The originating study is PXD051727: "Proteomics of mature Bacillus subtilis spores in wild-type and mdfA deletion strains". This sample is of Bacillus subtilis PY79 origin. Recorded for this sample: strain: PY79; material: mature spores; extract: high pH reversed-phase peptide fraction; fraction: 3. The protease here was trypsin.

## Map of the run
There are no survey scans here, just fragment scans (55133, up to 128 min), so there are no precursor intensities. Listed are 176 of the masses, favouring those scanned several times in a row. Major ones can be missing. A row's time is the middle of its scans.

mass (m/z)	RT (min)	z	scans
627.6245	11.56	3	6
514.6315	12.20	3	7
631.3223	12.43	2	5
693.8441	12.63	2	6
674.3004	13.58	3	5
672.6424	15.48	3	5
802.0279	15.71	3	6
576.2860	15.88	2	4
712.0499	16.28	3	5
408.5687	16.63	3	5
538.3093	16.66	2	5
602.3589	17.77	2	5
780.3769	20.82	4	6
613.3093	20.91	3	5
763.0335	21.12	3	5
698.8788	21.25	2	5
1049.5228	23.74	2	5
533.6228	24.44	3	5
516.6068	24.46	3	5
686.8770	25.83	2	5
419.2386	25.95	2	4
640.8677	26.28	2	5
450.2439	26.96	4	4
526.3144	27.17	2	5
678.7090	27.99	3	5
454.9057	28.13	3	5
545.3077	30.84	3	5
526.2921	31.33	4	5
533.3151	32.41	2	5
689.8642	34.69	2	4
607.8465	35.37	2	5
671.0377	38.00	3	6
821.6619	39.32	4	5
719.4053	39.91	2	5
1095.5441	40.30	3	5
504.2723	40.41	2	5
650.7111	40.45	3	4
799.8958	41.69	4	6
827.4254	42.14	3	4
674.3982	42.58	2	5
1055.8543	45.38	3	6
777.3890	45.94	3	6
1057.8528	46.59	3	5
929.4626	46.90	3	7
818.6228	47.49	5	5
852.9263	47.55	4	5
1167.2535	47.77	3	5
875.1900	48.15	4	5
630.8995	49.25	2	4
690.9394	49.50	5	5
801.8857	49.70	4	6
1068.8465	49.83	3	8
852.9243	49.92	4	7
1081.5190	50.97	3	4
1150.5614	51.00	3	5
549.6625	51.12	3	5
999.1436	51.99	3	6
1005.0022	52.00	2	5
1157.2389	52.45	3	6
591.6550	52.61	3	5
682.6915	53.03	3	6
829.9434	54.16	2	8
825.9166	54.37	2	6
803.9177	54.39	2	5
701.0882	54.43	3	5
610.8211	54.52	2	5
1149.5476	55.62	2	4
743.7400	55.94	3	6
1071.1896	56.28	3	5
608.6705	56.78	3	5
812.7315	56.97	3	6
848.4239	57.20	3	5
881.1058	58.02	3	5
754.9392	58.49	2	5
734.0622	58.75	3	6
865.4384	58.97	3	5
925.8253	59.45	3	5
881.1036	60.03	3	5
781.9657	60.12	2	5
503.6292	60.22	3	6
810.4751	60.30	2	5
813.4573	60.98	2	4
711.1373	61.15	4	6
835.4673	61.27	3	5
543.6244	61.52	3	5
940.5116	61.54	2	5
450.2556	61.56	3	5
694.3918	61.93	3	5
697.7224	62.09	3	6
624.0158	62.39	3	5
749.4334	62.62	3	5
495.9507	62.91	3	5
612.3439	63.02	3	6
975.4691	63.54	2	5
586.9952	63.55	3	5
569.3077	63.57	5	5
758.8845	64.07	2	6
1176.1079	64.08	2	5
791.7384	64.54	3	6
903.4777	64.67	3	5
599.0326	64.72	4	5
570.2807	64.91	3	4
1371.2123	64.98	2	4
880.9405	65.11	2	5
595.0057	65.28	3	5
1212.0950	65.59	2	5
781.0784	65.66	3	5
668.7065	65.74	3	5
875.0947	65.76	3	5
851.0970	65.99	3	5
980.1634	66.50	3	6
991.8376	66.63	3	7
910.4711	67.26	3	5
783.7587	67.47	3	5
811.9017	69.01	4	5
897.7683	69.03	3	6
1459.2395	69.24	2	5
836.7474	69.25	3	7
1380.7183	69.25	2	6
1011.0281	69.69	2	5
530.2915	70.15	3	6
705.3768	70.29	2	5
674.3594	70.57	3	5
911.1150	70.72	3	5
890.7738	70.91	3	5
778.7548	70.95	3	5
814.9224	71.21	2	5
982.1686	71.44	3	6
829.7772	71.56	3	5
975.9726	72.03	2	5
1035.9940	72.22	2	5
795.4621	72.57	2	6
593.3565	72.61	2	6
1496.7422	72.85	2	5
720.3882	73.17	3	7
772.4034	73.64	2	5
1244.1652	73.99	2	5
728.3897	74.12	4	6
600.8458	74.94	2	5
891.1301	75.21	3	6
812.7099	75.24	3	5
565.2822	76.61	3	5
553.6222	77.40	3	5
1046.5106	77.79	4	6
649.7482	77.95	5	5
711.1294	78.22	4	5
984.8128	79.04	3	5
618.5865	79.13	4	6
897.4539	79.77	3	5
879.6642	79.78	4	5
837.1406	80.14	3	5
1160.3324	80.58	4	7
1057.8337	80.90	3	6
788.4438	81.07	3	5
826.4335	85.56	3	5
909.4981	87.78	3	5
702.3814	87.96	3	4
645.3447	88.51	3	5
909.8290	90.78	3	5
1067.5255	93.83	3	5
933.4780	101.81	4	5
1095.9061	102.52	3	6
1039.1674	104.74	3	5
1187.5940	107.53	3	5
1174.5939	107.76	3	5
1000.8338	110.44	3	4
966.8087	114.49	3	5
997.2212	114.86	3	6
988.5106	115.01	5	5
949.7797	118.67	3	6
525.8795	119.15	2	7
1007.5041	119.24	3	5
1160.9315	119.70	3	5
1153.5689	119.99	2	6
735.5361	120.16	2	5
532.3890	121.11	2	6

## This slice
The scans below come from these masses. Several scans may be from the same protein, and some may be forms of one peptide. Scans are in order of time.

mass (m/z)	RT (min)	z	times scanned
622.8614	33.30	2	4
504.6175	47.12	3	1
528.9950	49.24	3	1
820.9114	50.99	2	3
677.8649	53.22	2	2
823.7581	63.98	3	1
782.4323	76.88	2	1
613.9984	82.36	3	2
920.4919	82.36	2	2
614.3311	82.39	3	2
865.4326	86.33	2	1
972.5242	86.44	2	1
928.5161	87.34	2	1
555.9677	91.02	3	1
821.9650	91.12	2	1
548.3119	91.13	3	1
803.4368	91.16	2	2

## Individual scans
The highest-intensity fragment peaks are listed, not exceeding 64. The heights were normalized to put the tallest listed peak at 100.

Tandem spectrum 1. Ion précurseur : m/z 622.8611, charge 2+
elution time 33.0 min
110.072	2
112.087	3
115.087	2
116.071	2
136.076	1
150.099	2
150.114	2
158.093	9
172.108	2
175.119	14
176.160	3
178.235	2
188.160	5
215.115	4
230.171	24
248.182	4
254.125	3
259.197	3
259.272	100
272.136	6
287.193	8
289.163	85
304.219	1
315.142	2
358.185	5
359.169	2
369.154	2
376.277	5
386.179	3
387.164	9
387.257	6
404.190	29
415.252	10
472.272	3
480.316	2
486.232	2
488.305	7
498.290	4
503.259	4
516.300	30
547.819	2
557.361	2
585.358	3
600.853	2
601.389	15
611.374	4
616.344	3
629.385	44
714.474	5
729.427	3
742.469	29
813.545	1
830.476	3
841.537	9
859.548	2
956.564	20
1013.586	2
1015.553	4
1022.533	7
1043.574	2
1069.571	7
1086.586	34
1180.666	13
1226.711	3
Hits:
* (+229.16)-GQTIIVDGGR (99%)
Source protein: Enoyl-[acyl-carrier-protein] reductase [NADPH] FabL (fabL, P71079)
Assigned peaks: 112.087 = Imm-R-NH3, 158.093 = y1-NH3, 175.119 = y1, 215.115 = y2-NH3, 230.171 = cleaved tag, 259.197 = a1, 272.136 = y3-NH3, 287.193 = b1, 289.163 = y3, 386.179 = y4-H2O, 387.164 = y4-NH3, 387.257 = a2, 404.190 = y4, 415.252 = b2, 486.232 = y5-NH3, 488.305 = a3, 498.290 = b3-H2O, 503.259 = y5, 516.300 = b3, 601.389 = a4, 611.374 = b4-H2O, 616.344 = y6, 629.385 = b4, 714.474 = a5, 729.427 = y7, 742.469 = b5, 813.545 = a6, 830.476 = y8, 841.537 = b6, 956.564 = b7, 1013.586 = b8

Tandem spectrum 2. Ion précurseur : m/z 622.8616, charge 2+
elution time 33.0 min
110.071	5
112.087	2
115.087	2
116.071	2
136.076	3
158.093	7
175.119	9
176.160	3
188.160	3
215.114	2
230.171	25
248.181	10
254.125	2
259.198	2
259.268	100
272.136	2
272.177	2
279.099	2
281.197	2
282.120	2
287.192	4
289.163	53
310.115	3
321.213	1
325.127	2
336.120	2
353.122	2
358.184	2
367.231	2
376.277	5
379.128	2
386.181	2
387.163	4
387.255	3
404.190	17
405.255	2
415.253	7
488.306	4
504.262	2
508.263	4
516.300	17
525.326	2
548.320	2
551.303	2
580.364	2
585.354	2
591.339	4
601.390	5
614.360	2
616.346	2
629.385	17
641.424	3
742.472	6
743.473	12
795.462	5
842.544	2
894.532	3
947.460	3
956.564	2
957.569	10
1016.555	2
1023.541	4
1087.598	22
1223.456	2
Same precursor as scan 1 and at about the same time. Recurring here: scan 1's b3, b4, b5, b7, y1, y3, y4 and y6.
Hits:
* (+229.16)-GQTIIVDGGR (99%)
Source protein: Enoyl-[acyl-carrier-protein] reductase [NADPH] FabL (fabL, P71079)
Assigned peaks: 112.087 = Imm-R-NH3, 158.093 = y1-NH3, 175.119 = y1, 215.114 = y2-NH3, 230.171 = cleaved tag, 259.198 = a1, 272.136 = y3-NH3, 287.192 = b1, 289.163 = y3, 386.181 = y4-H2O, 387.163 = y4-NH3, 387.255 = a2, 404.190 = y4, 415.253 = b2, 488.306 = a3, 516.300 = b3, 601.390 = a4, 616.346 = y6, 629.385 = b4, 742.472 = b5, 956.564 = b7

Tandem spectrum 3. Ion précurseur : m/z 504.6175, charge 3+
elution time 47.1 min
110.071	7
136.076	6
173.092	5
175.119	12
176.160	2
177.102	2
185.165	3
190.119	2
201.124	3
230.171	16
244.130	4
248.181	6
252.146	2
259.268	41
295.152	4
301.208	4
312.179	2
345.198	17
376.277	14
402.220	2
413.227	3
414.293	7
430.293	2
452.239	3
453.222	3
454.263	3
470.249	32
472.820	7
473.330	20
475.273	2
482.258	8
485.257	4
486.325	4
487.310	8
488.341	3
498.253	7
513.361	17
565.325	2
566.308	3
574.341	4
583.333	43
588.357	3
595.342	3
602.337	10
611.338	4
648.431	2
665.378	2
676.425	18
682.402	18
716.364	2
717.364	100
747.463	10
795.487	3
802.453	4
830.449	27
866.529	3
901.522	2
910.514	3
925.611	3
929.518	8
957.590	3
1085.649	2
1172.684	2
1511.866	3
Hits:
* (+229.16)-N(+0.98)GTVDIVIGTHR (99%)
Source protein: Transcription-repair-coupling factor (mfd, P37474)
Assigned peaks: 110.071 = Imm-H, 175.119 = y1, 201.124 = internal TV, 230.171 = cleaved tag, 295.152 = y2-NH3, 312.179 = y2, 345.198 = b1, 402.220 = b2, 413.227 = y3, 452.239 = y4-H2O, 453.222 = y4-NH3, 470.249 = y4, 475.273 = a3, 485.257 = b3-H2O, 565.325 = y5-H2O, 566.308 = y5-NH3, 574.341 = a4, 583.333 = y5, 602.337 = b4, 665.378 = y6-NH3, 682.402 = y6, 717.364 = b5, 795.487 = y7, 802.453 = a6, 830.449 = b6, 901.522 = a7, 910.514 = y8, 929.518 = b7

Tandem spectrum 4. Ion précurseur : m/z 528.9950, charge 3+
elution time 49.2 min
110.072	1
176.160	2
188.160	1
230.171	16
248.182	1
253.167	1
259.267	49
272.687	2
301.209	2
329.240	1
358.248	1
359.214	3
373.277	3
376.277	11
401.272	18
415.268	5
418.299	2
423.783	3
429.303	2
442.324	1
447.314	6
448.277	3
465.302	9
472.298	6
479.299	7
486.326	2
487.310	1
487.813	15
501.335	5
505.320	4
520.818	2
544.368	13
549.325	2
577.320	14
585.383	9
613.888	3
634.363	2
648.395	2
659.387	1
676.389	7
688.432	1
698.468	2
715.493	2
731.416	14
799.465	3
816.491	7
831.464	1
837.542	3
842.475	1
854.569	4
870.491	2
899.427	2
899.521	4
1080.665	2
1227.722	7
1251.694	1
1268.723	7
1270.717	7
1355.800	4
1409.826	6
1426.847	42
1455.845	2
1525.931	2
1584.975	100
Hits:
* (+229.16)-ELIIRPEEK(+229.16) (90%)
Source protein: Transcription-repair-coupling factor (mfd, P37474)
Assigned peaks: 230.171 = cleaved tag, 253.167 = y2 2+, 359.214 = b1, 376.277 = y1, 472.298 = b2, 487.310 = y2-H2O, 505.320 = y2, 585.383 = b3, 613.888 = y8 2+, 634.363 = y3, 698.468 = b4, 731.416 = y4, 837.542 = b5-NH3, 854.569 = b5, 870.491 = y5-NH3, 1080.665 = b7, 1584.975 = prec

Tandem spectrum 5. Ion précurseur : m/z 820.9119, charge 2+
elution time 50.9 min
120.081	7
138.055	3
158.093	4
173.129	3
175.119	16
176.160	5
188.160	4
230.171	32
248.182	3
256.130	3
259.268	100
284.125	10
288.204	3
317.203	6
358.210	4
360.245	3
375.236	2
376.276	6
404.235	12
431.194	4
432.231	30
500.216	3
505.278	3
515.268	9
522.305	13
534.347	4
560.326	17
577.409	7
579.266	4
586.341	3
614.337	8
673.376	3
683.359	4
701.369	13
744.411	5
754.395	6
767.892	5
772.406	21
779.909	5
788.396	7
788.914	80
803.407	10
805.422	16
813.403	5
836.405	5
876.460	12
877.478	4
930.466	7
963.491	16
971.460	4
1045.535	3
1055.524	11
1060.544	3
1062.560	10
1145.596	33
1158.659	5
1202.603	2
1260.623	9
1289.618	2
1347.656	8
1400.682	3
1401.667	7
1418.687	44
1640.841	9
Hits:
* (+229.16)-SDM(+15.99)VSAPGEFSIR (99%)
Source protein: Transcription-repair-coupling factor (mfd, P37474)
Assigned peaks: 120.081 = Imm-F, 158.093 = y1-NH3, 175.119 = y1, 230.171 = cleaved tag, 256.130 = internal SAP, 284.125 = internal PGE, 288.204 = y2, 317.203 = b1, 358.210 = y3-NH3, 375.236 = y3, 404.235 = a2, 431.194 = internal PGEF, 432.231 = b2, 505.278 = y4-NH3, 515.268 = b3-CH4SO, 522.305 = y4, 579.266 = b3, 614.337 = b4-CH4SO, 701.369 = b5-CH4SO, 772.406 = b6-CH4SO, 788.396 = y7-NH3, 788.914 = prec-CH4SO 2+, 805.422 = y7, 836.405 = b6, 876.460 = y8, 963.491 = y9, 1045.535 = y10-NH3, 1055.524 = b9-CH4SO, 1062.560 = y10, 1145.596 = y11-CH4SO, 1260.623 = y12-CH4SO, 1289.618 = b11-CH4SO

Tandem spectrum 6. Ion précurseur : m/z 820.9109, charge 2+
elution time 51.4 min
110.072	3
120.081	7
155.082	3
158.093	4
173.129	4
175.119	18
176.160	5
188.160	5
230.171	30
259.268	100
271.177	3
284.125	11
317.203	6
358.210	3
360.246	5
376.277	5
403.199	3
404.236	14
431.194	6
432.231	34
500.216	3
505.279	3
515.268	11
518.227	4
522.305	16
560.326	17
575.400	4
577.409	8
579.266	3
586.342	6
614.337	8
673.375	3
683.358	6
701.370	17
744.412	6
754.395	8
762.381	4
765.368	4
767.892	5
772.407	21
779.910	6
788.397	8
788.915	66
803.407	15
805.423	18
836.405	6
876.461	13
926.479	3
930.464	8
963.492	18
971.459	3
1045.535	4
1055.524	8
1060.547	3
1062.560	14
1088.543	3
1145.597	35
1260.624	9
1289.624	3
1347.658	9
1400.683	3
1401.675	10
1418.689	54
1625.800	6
The same precursor as scan 5. The peaks in common include that scan's b3, b6, y1, y4, y7, y8, y9 and y10.
Hits:
* (+229.16)-SDM(+15.99)VSAPGEFSIR (99%)
Source protein: Transcription-repair-coupling factor (mfd, P37474)
Assigned peaks: 120.081 = Imm-F, 158.093 = y1-NH3, 175.119 = y1, 230.171 = cleaved tag, 271.177 = y2-NH3, 284.125 = internal PGE, 317.203 = b1, 358.210 = y3-NH3, 404.236 = a2, 431.194 = internal PGEF, 432.231 = b2, 505.279 = y4-NH3, 515.268 = b3-CH4SO, 518.227 = internal PGEFS, 522.305 = y4, 579.266 = b3, 614.337 = b4-CH4SO, 701.370 = b5-CH4SO, 765.368 = b5, 772.407 = b6-CH4SO, 788.397 = y7-NH3, 788.915 = prec-CH4SO 2+, 805.423 = y7, 836.405 = b6, 876.461 = y8, 926.479 = b8-CH4SO, 963.492 = y9, 1045.535 = y10-NH3, 1055.524 = b9-CH4SO, 1062.560 = y10, 1145.597 = y11-CH4SO, 1260.624 = y12-CH4SO, 1289.624 = b11-CH4SO

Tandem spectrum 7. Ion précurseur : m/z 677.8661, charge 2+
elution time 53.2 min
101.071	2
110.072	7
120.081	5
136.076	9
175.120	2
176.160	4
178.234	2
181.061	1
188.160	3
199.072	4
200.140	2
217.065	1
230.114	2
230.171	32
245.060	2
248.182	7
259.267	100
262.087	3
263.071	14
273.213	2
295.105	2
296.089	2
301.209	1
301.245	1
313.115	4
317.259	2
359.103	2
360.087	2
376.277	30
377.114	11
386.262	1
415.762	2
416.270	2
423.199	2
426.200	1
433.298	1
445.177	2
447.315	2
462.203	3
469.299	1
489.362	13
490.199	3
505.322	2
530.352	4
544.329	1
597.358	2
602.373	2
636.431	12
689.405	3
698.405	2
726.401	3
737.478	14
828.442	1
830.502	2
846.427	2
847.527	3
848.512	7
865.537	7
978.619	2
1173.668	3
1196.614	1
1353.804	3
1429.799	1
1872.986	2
Hits:
* M(+15.99)DNIQTFIK(+229.16) (99%)
Source protein: Transcription-repair-coupling factor (mfd, P37474)
Assigned peaks: 101.071 = Imm-Q, 120.081 = Imm-F, 199.072 = b2-CH4SO, 230.171 = cleaved tag, 245.060 = b2-H2O, 263.071 = b2, 313.115 = b3-CH4SO, 359.103 = b3-H2O, 360.087 = b3-NH3, 376.277 = y1, 377.114 = b3, 426.200 = b4-CH4SO, 462.203 = a4, 489.362 = y2, 490.199 = b4, 636.431 = y3, 737.478 = y4, 847.527 = y5-H2O, 848.512 = y5-NH3, 865.537 = y5, 978.619 = y6

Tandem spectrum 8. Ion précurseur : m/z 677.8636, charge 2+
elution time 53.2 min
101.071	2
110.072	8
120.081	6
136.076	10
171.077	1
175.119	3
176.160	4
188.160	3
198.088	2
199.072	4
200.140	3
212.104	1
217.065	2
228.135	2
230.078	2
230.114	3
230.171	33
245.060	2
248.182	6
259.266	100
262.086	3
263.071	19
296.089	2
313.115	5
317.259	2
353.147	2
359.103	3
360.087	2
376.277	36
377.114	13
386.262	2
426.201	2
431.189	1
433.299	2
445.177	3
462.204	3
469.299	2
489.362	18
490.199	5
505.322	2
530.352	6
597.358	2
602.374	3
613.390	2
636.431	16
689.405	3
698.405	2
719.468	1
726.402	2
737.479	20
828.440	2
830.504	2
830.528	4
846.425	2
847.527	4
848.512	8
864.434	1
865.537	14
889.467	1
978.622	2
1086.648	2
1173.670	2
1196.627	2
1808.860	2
Same precursor as scan 7 and at about the same time. The peaks in common include that scan's b3, b4, y1, y2, y3, y4, y5 and y6.
Hits:
* M(+15.99)DNIQTFIK(+229.16) (99%)
Source protein: Transcription-repair-coupling factor (mfd, P37474)
Assigned peaks: 101.071 = Imm-Q, 120.081 = Imm-F, 199.072 = b2-CH4SO, 230.171 = cleaved tag, 245.060 = b2-H2O, 263.071 = b2, 313.115 = b3-CH4SO, 359.103 = b3-H2O, 360.087 = b3-NH3, 376.277 = y1, 377.114 = b3, 426.201 = b4-CH4SO, 462.204 = a4, 489.362 = y2, 490.199 = b4, 636.431 = y3, 719.468 = y4-H2O, 737.479 = y4, 847.527 = y5-H2O, 848.512 = y5-NH3, 865.537 = y5, 978.622 = y6

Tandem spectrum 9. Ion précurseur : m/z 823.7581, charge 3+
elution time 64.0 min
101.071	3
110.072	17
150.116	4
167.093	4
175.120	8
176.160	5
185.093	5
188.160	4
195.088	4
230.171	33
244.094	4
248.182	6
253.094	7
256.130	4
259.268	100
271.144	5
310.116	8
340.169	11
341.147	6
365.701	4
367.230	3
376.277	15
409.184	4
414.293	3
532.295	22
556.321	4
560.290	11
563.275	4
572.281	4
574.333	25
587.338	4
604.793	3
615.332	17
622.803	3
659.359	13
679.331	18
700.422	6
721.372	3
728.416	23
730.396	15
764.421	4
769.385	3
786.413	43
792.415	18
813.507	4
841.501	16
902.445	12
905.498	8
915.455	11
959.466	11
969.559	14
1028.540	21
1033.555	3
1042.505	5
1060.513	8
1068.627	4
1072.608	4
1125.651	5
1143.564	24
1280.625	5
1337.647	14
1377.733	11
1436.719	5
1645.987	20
Hits:
* (+229.16)-SSQM(+15.99)LIQVGHDIEPDQLASR (99%)
Source protein: Transcription-repair-coupling factor (mfd, P37474)
Assigned peaks: 101.071 = Imm-Q, 110.072 = Imm-H, 175.120 = y1, 230.171 = cleaved tag, 310.116 = internal GHD, 341.147 = internal PDQ, 409.184 = internal VGHD, 532.295 = b3, 556.321 = y5-H2O, 574.333 = y5, 615.332 = b4-CH4SO, 679.331 = b4, 721.372 = b11 2+, 728.416 = b5-CH4SO, 764.421 = a5, 769.385 = y7-NH3, 786.413 = y7, 792.415 = b5, 841.501 = b6-CH4SO, 905.498 = b6, 915.455 = y8, 969.559 = b7-CH4SO, 1028.540 = y9, 1033.555 = b7, 1068.627 = b8-CH4SO, 1125.651 = b9-CH4SO, 1143.564 = y10, 1280.625 = y11, 1337.647 = y12, 1377.733 = b11-CH4SO, 1436.719 = y13

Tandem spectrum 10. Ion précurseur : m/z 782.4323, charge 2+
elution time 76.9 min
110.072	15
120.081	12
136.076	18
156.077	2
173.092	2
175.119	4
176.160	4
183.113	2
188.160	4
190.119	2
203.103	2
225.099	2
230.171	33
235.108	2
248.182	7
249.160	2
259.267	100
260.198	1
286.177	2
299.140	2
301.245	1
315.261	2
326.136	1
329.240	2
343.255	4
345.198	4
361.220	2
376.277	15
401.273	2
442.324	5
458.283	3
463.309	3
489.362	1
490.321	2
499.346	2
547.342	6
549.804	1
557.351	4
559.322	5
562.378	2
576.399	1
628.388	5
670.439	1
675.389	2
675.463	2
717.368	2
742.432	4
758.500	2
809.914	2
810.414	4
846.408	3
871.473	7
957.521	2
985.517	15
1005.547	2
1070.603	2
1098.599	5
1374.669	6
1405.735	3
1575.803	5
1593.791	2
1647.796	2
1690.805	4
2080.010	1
Hits:
* (+229.16)-DLVIGYDSPLSR (75%)
Source protein: Uncharacterized ABC transporter ATP-binding protein YfmM (yfmM, O34512), if the peptide is right
Assigned peaks: 136.076 = Imm-Y, 175.119 = y1, 230.171 = cleaved tag, 345.198 = b1, 458.283 = b2, 557.351 = b3, 559.322 = y5, 670.439 = b4, 1005.547 = b7

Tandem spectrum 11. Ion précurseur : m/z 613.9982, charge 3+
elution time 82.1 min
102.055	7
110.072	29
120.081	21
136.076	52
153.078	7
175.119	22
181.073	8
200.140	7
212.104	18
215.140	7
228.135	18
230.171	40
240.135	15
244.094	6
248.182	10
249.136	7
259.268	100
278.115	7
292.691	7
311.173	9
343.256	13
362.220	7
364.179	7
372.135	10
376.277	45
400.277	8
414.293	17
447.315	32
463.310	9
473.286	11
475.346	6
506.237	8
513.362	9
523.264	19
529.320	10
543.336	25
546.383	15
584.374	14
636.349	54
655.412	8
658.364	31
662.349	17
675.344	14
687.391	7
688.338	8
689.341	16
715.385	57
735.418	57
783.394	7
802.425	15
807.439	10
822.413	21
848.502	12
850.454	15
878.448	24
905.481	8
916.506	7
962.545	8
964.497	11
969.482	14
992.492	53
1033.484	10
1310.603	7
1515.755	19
Hits:
* (+229.16)-LAEN(+0.98)GYNIVINYAR (99%)
Source protein: Enoyl-[acyl-carrier-protein] reductase [NADPH] FabL (fabL, P71079)
Assigned peaks: 102.055 = Imm-E, 136.076 = Imm-Y, 175.119 = y1, 230.171 = cleaved tag, 343.256 = b1, 414.293 = b2, 506.237 = y4-NH3, 523.264 = y4, 543.336 = b3, 636.349 = y5, 658.364 = b4, 687.391 = a5, 715.385 = b5, 735.418 = y6, 848.502 = y7, 850.454 = a6, 878.448 = b6, 962.545 = y8, 964.497 = a7, 992.492 = b7

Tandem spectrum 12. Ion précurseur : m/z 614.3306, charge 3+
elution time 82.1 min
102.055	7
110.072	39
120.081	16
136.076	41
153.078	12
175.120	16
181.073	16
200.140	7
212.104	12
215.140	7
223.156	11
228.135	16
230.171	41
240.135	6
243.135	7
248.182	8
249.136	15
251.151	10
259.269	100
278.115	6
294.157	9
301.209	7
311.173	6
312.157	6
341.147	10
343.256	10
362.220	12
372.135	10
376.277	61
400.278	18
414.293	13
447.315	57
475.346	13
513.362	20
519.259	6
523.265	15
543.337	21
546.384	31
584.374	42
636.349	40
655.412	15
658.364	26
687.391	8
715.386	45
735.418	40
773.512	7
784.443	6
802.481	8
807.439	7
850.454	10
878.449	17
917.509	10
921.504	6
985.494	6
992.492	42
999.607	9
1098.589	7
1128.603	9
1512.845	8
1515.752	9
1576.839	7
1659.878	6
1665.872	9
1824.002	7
Hits:
* (+229.16)-LAEN(+0.98)GYNIVINYAR isolated at M+1 (90%)
Source protein: Enoyl-[acyl-carrier-protein] reductase [NADPH] FabL (fabL, P71079)
Assigned peaks: 102.055 = Imm-E, 136.076 = Imm-Y, 175.120 = y1, 230.171 = cleaved tag, 343.256 = b1, 414.293 = b2, 523.265 = y4, 543.337 = b3, 636.349 = y5, 658.364 = b4, 687.391 = a5, 715.386 = b5, 735.418 = y6, 850.454 = a6, 878.449 = b6, 992.492 = b7, 1576.839 = b12-H2O, 1665.872 = b13

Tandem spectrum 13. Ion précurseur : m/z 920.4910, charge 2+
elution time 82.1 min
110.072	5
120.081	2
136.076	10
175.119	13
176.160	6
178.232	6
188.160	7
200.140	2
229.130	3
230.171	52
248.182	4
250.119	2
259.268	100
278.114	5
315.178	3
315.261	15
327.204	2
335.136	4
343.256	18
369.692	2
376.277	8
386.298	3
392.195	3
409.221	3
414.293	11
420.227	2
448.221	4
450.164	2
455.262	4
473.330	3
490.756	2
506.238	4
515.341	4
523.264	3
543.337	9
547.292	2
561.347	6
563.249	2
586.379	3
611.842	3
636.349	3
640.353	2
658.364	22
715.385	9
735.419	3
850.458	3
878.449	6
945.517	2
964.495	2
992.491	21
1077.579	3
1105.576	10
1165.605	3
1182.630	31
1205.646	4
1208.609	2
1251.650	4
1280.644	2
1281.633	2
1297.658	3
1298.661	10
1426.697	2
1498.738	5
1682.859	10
Same neutral mass as scan 11, at another charge and at about the same time. The peaks in common include that scan's b4, b5, b6, b7, y1, y4, y5 and y6.
Hits:
* (+229.16)-LAEN(+0.98)GYNIVINYAR (99%)
Source protein: Enoyl-[acyl-carrier-protein] reductase [NADPH] FabL (fabL, P71079)
Assigned peaks: 136.076 = Imm-Y, 175.119 = y1, 229.130 = y2-NH3, 230.171 = cleaved tag, 250.119 = internal YN-CO, 278.114 = internal YN, 315.261 = a1, 327.204 = internal NIV, 335.136 = internal GYN, 343.256 = b1, 386.298 = a2, 392.195 = y3-NH3, 409.221 = y3, 414.293 = b2, 448.221 = internal GYNI, 450.164 = internal N(+0.98)GYN, 506.238 = y4-NH3, 515.341 = a3, 523.264 = y4, 543.337 = b3, 636.349 = y5, 640.353 = b4-H2O, 658.364 = b4, 715.385 = b5, 735.419 = y6, 850.458 = a6, 878.449 = b6, 945.517 = y8-NH3, 964.495 = a7, 992.491 = b7, 1077.579 = a8, 1105.576 = b8, 1165.605 = y10-NH3, 1182.630 = y10, 1297.658 = y11, 1426.697 = y12

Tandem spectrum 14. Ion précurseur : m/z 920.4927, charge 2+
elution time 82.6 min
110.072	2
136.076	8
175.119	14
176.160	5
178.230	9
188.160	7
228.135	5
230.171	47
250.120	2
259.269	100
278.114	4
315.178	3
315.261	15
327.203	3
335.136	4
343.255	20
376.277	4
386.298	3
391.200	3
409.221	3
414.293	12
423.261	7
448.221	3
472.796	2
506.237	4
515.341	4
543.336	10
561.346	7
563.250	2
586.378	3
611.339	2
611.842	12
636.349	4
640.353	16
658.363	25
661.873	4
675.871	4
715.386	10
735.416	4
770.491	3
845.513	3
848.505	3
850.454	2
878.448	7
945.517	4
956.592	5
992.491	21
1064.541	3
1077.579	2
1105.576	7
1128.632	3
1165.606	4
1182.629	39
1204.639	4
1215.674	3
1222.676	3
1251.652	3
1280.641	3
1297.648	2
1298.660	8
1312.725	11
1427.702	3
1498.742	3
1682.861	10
Same neutral mass as scan 11, in a different charge state. The peaks in common include that scan's b4, b5, b6, b7, y1, y5, y6 and y7.
Hits:
* (+229.16)-LAEN(+0.98)GYNIVINYAR (99%)
Source protein: Enoyl-[acyl-carrier-protein] reductase [NADPH] FabL (fabL, P71079)
Assigned peaks: 136.076 = Imm-Y, 175.119 = y1, 228.135 = internal NI, 230.171 = cleaved tag, 250.120 = internal YN-CO, 278.114 = internal YN, 315.261 = a1, 327.203 = internal NIV, 335.136 = internal GYN, 343.255 = b1, 386.298 = a2, 391.200 = internal YNI, 409.221 = y3, 414.293 = b2, 448.221 = internal GYNI, 506.237 = y4-NH3, 515.341 = a3, 543.336 = b3, 636.349 = y5, 640.353 = b4-H2O, 658.363 = b4, 715.386 = b5, 735.416 = y6, 848.505 = y7, 850.454 = a6, 878.448 = b6, 945.517 = y8-NH3, 992.491 = b7, 1077.579 = a8, 1105.576 = b8, 1165.606 = y10-NH3, 1182.629 = y10, 1204.639 = b9, 1280.641 = y11-NH3, 1297.648 = y11

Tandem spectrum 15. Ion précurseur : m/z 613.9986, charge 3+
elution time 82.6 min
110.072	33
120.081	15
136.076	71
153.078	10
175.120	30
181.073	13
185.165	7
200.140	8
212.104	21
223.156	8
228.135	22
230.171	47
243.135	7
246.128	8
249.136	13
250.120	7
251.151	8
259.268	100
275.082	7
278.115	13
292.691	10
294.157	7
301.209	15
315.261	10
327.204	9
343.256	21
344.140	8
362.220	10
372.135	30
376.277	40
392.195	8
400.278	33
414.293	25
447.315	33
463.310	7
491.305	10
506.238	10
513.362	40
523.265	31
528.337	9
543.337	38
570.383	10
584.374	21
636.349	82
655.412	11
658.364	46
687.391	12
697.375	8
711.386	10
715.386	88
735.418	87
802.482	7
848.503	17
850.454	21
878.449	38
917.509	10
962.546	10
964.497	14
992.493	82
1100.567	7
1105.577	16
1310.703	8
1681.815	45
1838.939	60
Same precursor as scan 11. The peaks in common include that scan's b6, b7, y1, y4, y5, y6, y7 and y8.
Hits:
* (+229.16)-LAEN(+0.98)GYNIVINYAR (99%)
Source protein: Enoyl-[acyl-carrier-protein] reductase [NADPH] FabL (fabL, P71079)
Assigned peaks: 136.076 = Imm-Y, 175.120 = y1, 200.140 = internal NI-CO, 228.135 = internal NI, 230.171 = cleaved tag, 250.120 = internal YN-CO, 278.115 = internal YN, 315.261 = a1, 327.204 = internal NIV, 343.256 = b1, 392.195 = y3-NH3, 414.293 = b2, 506.238 = y4-NH3, 523.265 = y4, 543.337 = b3, 636.349 = y5, 658.364 = b4, 687.391 = a5, 697.375 = b5-H2O, 715.386 = b5, 735.418 = y6, 848.503 = y7, 850.454 = a6, 878.449 = b6, 962.546 = y8, 964.497 = a7, 992.493 = b7, 1105.577 = b8

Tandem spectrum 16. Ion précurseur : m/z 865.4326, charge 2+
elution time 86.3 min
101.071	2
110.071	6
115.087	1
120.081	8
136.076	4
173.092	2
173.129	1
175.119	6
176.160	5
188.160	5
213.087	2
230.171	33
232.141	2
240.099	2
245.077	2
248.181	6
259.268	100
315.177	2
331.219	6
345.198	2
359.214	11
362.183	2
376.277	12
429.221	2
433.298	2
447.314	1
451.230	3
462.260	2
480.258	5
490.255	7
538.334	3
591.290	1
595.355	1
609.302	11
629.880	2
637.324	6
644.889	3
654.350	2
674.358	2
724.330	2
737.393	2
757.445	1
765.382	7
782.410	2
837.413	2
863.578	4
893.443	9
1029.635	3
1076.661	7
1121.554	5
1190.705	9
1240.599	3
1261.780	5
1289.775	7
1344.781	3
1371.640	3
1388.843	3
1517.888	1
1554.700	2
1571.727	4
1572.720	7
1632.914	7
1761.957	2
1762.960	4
Hits:
* (+229.16)-EMFQQIDETFGR (90%)
Source protein: Enoyl-[acyl-carrier-protein] reductase [NADPH] FabL (fabL, P71079)
Assigned peaks: 101.071 = Imm-Q, 120.081 = Imm-F, 175.119 = y1, 230.171 = cleaved tag, 232.141 = y2, 331.219 = a1, 359.214 = b1, 362.183 = y3-NH3, 462.260 = a2, 480.258 = y4, 490.255 = b2, 591.290 = y5-H2O, 609.302 = y5, 637.324 = b3, 724.330 = y6, 737.393 = a4, 765.382 = b4, 837.413 = y7, 893.443 = b5, 1121.554 = b7, 1240.599 = y10, 1371.640 = y11

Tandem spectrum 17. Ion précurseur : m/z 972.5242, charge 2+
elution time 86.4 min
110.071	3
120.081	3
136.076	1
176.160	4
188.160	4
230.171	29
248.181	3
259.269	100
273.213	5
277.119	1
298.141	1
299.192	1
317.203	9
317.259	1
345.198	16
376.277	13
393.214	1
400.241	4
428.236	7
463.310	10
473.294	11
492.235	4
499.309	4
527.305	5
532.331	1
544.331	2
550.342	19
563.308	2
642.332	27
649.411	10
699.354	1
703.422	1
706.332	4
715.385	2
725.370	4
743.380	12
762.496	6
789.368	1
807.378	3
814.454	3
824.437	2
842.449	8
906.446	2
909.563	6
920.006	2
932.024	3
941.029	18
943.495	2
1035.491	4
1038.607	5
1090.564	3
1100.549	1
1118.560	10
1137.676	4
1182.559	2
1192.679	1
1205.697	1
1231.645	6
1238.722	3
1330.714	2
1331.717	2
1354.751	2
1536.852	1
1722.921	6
Hits:
* (+229.16)-DM(+15.99)VDTVEFLVSSK(+229.16) (99%)
Source protein: Enoyl-[acyl-carrier-protein] reductase [NADPH] FabL (fabL, P71079)
Assigned peaks: 120.081 = Imm-F, 230.171 = cleaved tag, 317.203 = a1, 345.198 = b1, 376.277 = y1, 428.236 = b2-CH4SO, 463.310 = y2, 492.235 = b2, 527.305 = b3-CH4SO, 532.331 = y3-H2O, 550.342 = y3, 563.308 = a3, 642.332 = b4-CH4SO, 649.411 = y4, 706.332 = b4, 743.380 = b5-CH4SO, 762.496 = y5, 789.368 = b5-H2O, 807.378 = b5, 842.449 = b6-CH4SO, 906.446 = b6, 909.563 = y6, 1035.491 = b7, 1038.607 = y7, 1118.560 = b8-CH4SO, 1137.676 = y8, 1182.559 = b8, 1231.645 = b9-CH4SO, 1238.722 = y9, 1330.714 = b10-CH4SO, 1331.717 = b10-CH4SO isotope

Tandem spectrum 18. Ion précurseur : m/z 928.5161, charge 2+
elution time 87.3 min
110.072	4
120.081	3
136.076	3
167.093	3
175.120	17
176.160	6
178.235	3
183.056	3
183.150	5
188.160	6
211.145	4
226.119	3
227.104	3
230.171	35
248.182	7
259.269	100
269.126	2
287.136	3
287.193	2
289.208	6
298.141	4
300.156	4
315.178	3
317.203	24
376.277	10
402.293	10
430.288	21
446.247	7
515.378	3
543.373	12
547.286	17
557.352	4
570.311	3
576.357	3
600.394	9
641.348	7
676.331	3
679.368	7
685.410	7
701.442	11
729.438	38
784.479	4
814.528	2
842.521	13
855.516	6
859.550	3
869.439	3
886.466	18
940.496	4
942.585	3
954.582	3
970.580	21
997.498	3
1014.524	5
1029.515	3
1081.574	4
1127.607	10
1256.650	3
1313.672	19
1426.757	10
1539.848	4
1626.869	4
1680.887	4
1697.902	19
Hits:
* (+229.16)-SLLGEIQPLEGSVER (99%)
Source protein: Uncharacterized ABC transporter ATP-binding protein YfmM (yfmM, O34512)
Assigned peaks: 175.120 = y1, 183.150 = internal PL-CO, 211.145 = internal PL, 226.119 = internal QP, 230.171 = cleaved tag, 287.136 = y2-NH3, 289.208 = a1, 300.156 = internal LGE, 317.203 = b1, 402.293 = a2, 430.288 = b2, 515.378 = a3, 543.373 = b3, 547.286 = y5, 600.394 = b4, 676.331 = y6, 701.442 = a5, 729.438 = b5, 814.528 = a6, 842.521 = b6, 869.439 = y8-NH3, 886.466 = y8, 942.585 = a7, 970.580 = b7, 997.498 = y9-NH3, 1014.524 = y9, 1127.607 = y10, 1256.650 = y11, 1313.672 = y12, 1426.757 = y13, 1539.848 = y14

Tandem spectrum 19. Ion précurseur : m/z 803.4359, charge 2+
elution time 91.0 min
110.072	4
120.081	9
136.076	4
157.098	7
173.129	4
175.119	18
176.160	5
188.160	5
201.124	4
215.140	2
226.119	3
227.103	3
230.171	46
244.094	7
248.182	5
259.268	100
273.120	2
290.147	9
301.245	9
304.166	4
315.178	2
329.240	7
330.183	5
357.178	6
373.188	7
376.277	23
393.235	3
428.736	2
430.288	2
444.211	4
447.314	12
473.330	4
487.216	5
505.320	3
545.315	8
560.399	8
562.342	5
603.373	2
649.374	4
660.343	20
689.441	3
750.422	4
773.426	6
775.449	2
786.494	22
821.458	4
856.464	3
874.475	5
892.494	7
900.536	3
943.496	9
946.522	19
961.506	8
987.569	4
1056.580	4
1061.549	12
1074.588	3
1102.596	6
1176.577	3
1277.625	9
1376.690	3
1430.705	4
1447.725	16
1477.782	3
Hits:
* (+229.16)-VTDDLTSLLEDR (90%)
Source protein: Transcription-repair-coupling factor (mfd, P37474)
Assigned peaks: 175.119 = y1, 230.171 = cleaved tag, 273.120 = y2-NH3, 290.147 = y2, 301.245 = a1, 329.240 = b1, 430.288 = b2, 545.315 = b3, 660.343 = b4, 773.426 = b5, 856.464 = b6-H2O, 874.475 = b6, 943.496 = b7-H2O, 946.522 = y8, 961.506 = b7, 1056.580 = b8-H2O, 1061.549 = y9, 1074.588 = b8, 1176.577 = y10, 1277.625 = y11

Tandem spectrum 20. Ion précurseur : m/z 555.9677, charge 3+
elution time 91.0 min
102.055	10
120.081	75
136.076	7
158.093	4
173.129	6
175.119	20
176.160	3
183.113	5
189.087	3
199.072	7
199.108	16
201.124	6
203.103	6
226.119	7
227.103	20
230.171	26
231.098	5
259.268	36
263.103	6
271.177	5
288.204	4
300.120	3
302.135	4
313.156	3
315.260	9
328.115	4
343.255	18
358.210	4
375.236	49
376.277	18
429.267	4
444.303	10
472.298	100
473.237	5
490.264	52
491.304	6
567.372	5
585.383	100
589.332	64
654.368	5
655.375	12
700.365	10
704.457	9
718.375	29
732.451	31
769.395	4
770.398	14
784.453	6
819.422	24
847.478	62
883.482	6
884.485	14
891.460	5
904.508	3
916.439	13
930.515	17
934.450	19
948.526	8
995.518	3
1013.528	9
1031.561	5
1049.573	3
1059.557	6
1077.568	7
Hits:
* (+229.16)-IELFDTEVDSIR (99%)
Source protein: Transcription-repair-coupling factor (mfd, P37474)
Assigned peaks: 102.055 = Imm-E, 120.081 = Imm-F, 158.093 = y1-NH3, 173.129 = internal SI-CO, 175.119 = y1, 183.113 = internal SI-H2O, 201.124 = internal SI, 203.103 = internal TE-CO, 230.171 = cleaved tag, 231.098 = internal TE, 263.103 = internal FD, 271.177 = y2-NH3, 288.204 = y2, 302.135 = internal VDS, 315.260 = a1, 343.255 = b1, 358.210 = y3-NH3, 375.236 = y3, 444.303 = a2, 472.298 = b2, 473.237 = y4-NH3, 490.264 = y4, 567.372 = b3-H2O, 585.383 = b3, 589.332 = y5, 700.365 = y6-H2O, 704.457 = a4, 718.375 = y6, 732.451 = b4, 819.422 = y7, 847.478 = b5, 916.439 = y8-H2O, 930.515 = b6-H2O, 934.450 = y8, 948.526 = b6, 1049.573 = a7, 1059.557 = b7-H2O, 1077.568 = b7

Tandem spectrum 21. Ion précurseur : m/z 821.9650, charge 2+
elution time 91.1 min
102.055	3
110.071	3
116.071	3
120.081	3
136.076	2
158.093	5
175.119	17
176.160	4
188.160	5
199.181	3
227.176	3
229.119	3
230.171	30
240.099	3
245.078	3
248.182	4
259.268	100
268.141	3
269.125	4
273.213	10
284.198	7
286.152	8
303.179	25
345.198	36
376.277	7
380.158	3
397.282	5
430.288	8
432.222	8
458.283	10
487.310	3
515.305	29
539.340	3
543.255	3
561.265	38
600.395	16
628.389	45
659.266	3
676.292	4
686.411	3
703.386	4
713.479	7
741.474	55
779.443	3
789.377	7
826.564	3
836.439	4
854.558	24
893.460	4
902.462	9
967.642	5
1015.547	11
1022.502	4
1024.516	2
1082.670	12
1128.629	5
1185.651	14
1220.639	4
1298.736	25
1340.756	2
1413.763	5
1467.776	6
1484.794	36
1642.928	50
Hits:
* (+229.16)-DLGLLIIDEEQR (99%)
Source protein: Transcription-repair-coupling factor (mfd, P37474)
Assigned peaks: 102.055 = Imm-E, 158.093 = y1-NH3, 175.119 = y1, 199.181 = internal LL-CO, 227.176 = internal LL, 229.119 = internal ID, 230.171 = cleaved tag, 245.078 = internal DE, 284.198 = internal LGL, 286.152 = y2-NH3, 303.179 = y2, 345.198 = b1, 397.282 = internal LGLL, 430.288 = a2, 432.222 = y3, 458.283 = b2, 487.310 = a3, 515.305 = b3, 543.255 = y4-H2O, 561.265 = y4, 600.395 = a4, 628.389 = b4, 659.266 = y5-NH3, 676.292 = y5, 713.479 = a5, 741.474 = b5, 789.377 = y6, 826.564 = a6, 854.558 = b6, 902.462 = y7, 967.642 = b7, 1015.547 = y8, 1082.670 = b8, 1128.629 = y9, 1185.651 = y10, 1298.736 = y11, 1340.756 = b10, 1642.928 = prec
Likely interfering peptide: (+229.16)-YVNTEGEQEAVDTLFYK(+229.16) (3+), giving 376.277 = y1, 539.340 = y2, 686.411 = y3, 836.439 = b5, 893.460 = b6, 1022.502 = b7

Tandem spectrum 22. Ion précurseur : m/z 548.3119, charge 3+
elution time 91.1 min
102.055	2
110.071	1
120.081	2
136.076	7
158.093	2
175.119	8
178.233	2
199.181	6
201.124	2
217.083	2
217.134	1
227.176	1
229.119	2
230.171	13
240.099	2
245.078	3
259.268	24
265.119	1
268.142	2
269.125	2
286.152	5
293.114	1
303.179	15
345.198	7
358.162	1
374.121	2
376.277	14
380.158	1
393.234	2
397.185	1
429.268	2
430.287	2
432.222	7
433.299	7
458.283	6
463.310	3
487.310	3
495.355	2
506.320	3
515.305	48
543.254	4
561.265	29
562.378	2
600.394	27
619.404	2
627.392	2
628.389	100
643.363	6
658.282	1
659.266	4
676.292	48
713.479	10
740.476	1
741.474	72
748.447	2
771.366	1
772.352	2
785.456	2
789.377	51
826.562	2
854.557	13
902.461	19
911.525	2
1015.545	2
Same neutral mass as scan 21, in a different charge state and at about the same time. Shared peaks include scan 21's y1, y2, y3, y4, y5, y6, y7 and y8.
Hits:
* (+229.16)-DLGLLIIDEEQR (99%)
Source protein: Transcription-repair-coupling factor (mfd, P37474)
Assigned peaks: 102.055 = Imm-E, 158.093 = y1-NH3, 175.119 = y1, 199.181 = internal LL-CO, 201.124 = internal ID-CO, 217.083 = internal DE-CO, 227.176 = internal LL, 229.119 = internal ID, 230.171 = cleaved tag, 245.078 = internal DE, 286.152 = y2-NH3, 303.179 = y2, 345.198 = b1, 358.162 = internal IDE, 374.121 = internal DEE, 430.287 = a2, 432.222 = y3, 458.283 = b2, 487.310 = a3, 515.305 = b3, 543.254 = y4-H2O, 561.265 = y4, 600.394 = a4, 628.389 = b4, 658.282 = y5-H2O, 659.266 = y5-NH3, 676.292 = y5, 713.479 = a5, 741.474 = b5, 771.366 = y6-H2O, 772.352 = y6-NH3, 789.377 = y6, 826.562 = a6, 854.557 = b6, 902.461 = y7, 1015.545 = y8

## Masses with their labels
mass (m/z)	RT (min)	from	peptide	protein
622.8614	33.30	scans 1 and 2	(+229.16)-GQTIIVDGGR	fabL
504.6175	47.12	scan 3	(+229.16)-N(+0.98)GTVDIVIGTHR	mfd
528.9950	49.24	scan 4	(+229.16)-ELIIRPEEK(+229.16)	mfd
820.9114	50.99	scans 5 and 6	(+229.16)-SDM(+15.99)VSAPGEFSIR	mfd
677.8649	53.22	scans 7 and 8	M(+15.99)DNIQTFIK(+229.16)	mfd
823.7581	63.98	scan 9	(+229.16)-SSQM(+15.99)LIQVGHDIEPDQLASR	mfd
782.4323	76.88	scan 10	(+229.16)-DLVIGYDSPLSR (uncertain)	yfmM, if the peptide is right
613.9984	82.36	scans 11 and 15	(+229.16)-LAEN(+0.98)GYNIVINYAR	fabL
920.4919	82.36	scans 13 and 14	(+229.16)-LAEN(+0.98)GYNIVINYAR	fabL
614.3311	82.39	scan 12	(+229.16)-LAEN(+0.98)GYNIVINYAR isolated at M+1	fabL
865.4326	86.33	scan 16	(+229.16)-EMFQQIDETFGR	fabL
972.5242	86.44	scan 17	(+229.16)-DM(+15.99)VDTVEFLVSSK(+229.16)	fabL
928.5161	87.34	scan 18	(+229.16)-SLLGEIQPLEGSVER	yfmM
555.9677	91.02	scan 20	(+229.16)-IELFDTEVDSIR	mfd
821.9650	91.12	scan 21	(+229.16)-DLGLLIIDEEQR	mfd
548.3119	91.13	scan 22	(+229.16)-DLGLLIIDEEQR	mfd
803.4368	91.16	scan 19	(+229.16)-VTDDLTSLLEDR	mfd

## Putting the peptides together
- Scans 1, 2, 11, 12, 13, 14, 15, 16 and 17: 4 peptides of Enoyl-[acyl-carrier-protein] reductase [NADPH] FabL (fabL, P71079). These scans cover residues 24-37, 71-82, 219-231 and 237-246 of its 250 residues.
- Scans 3, 4, 5, 6, 7, 8, 9, 19, 20, 21 and 22: 8 peptides of Transcription-repair-coupling factor (mfd, P37474). These scans cover residues 1-9, 66-77, 137-156, 165-177, 194-205, 228-236, 724-735 and 745-756 of its 1177 residues.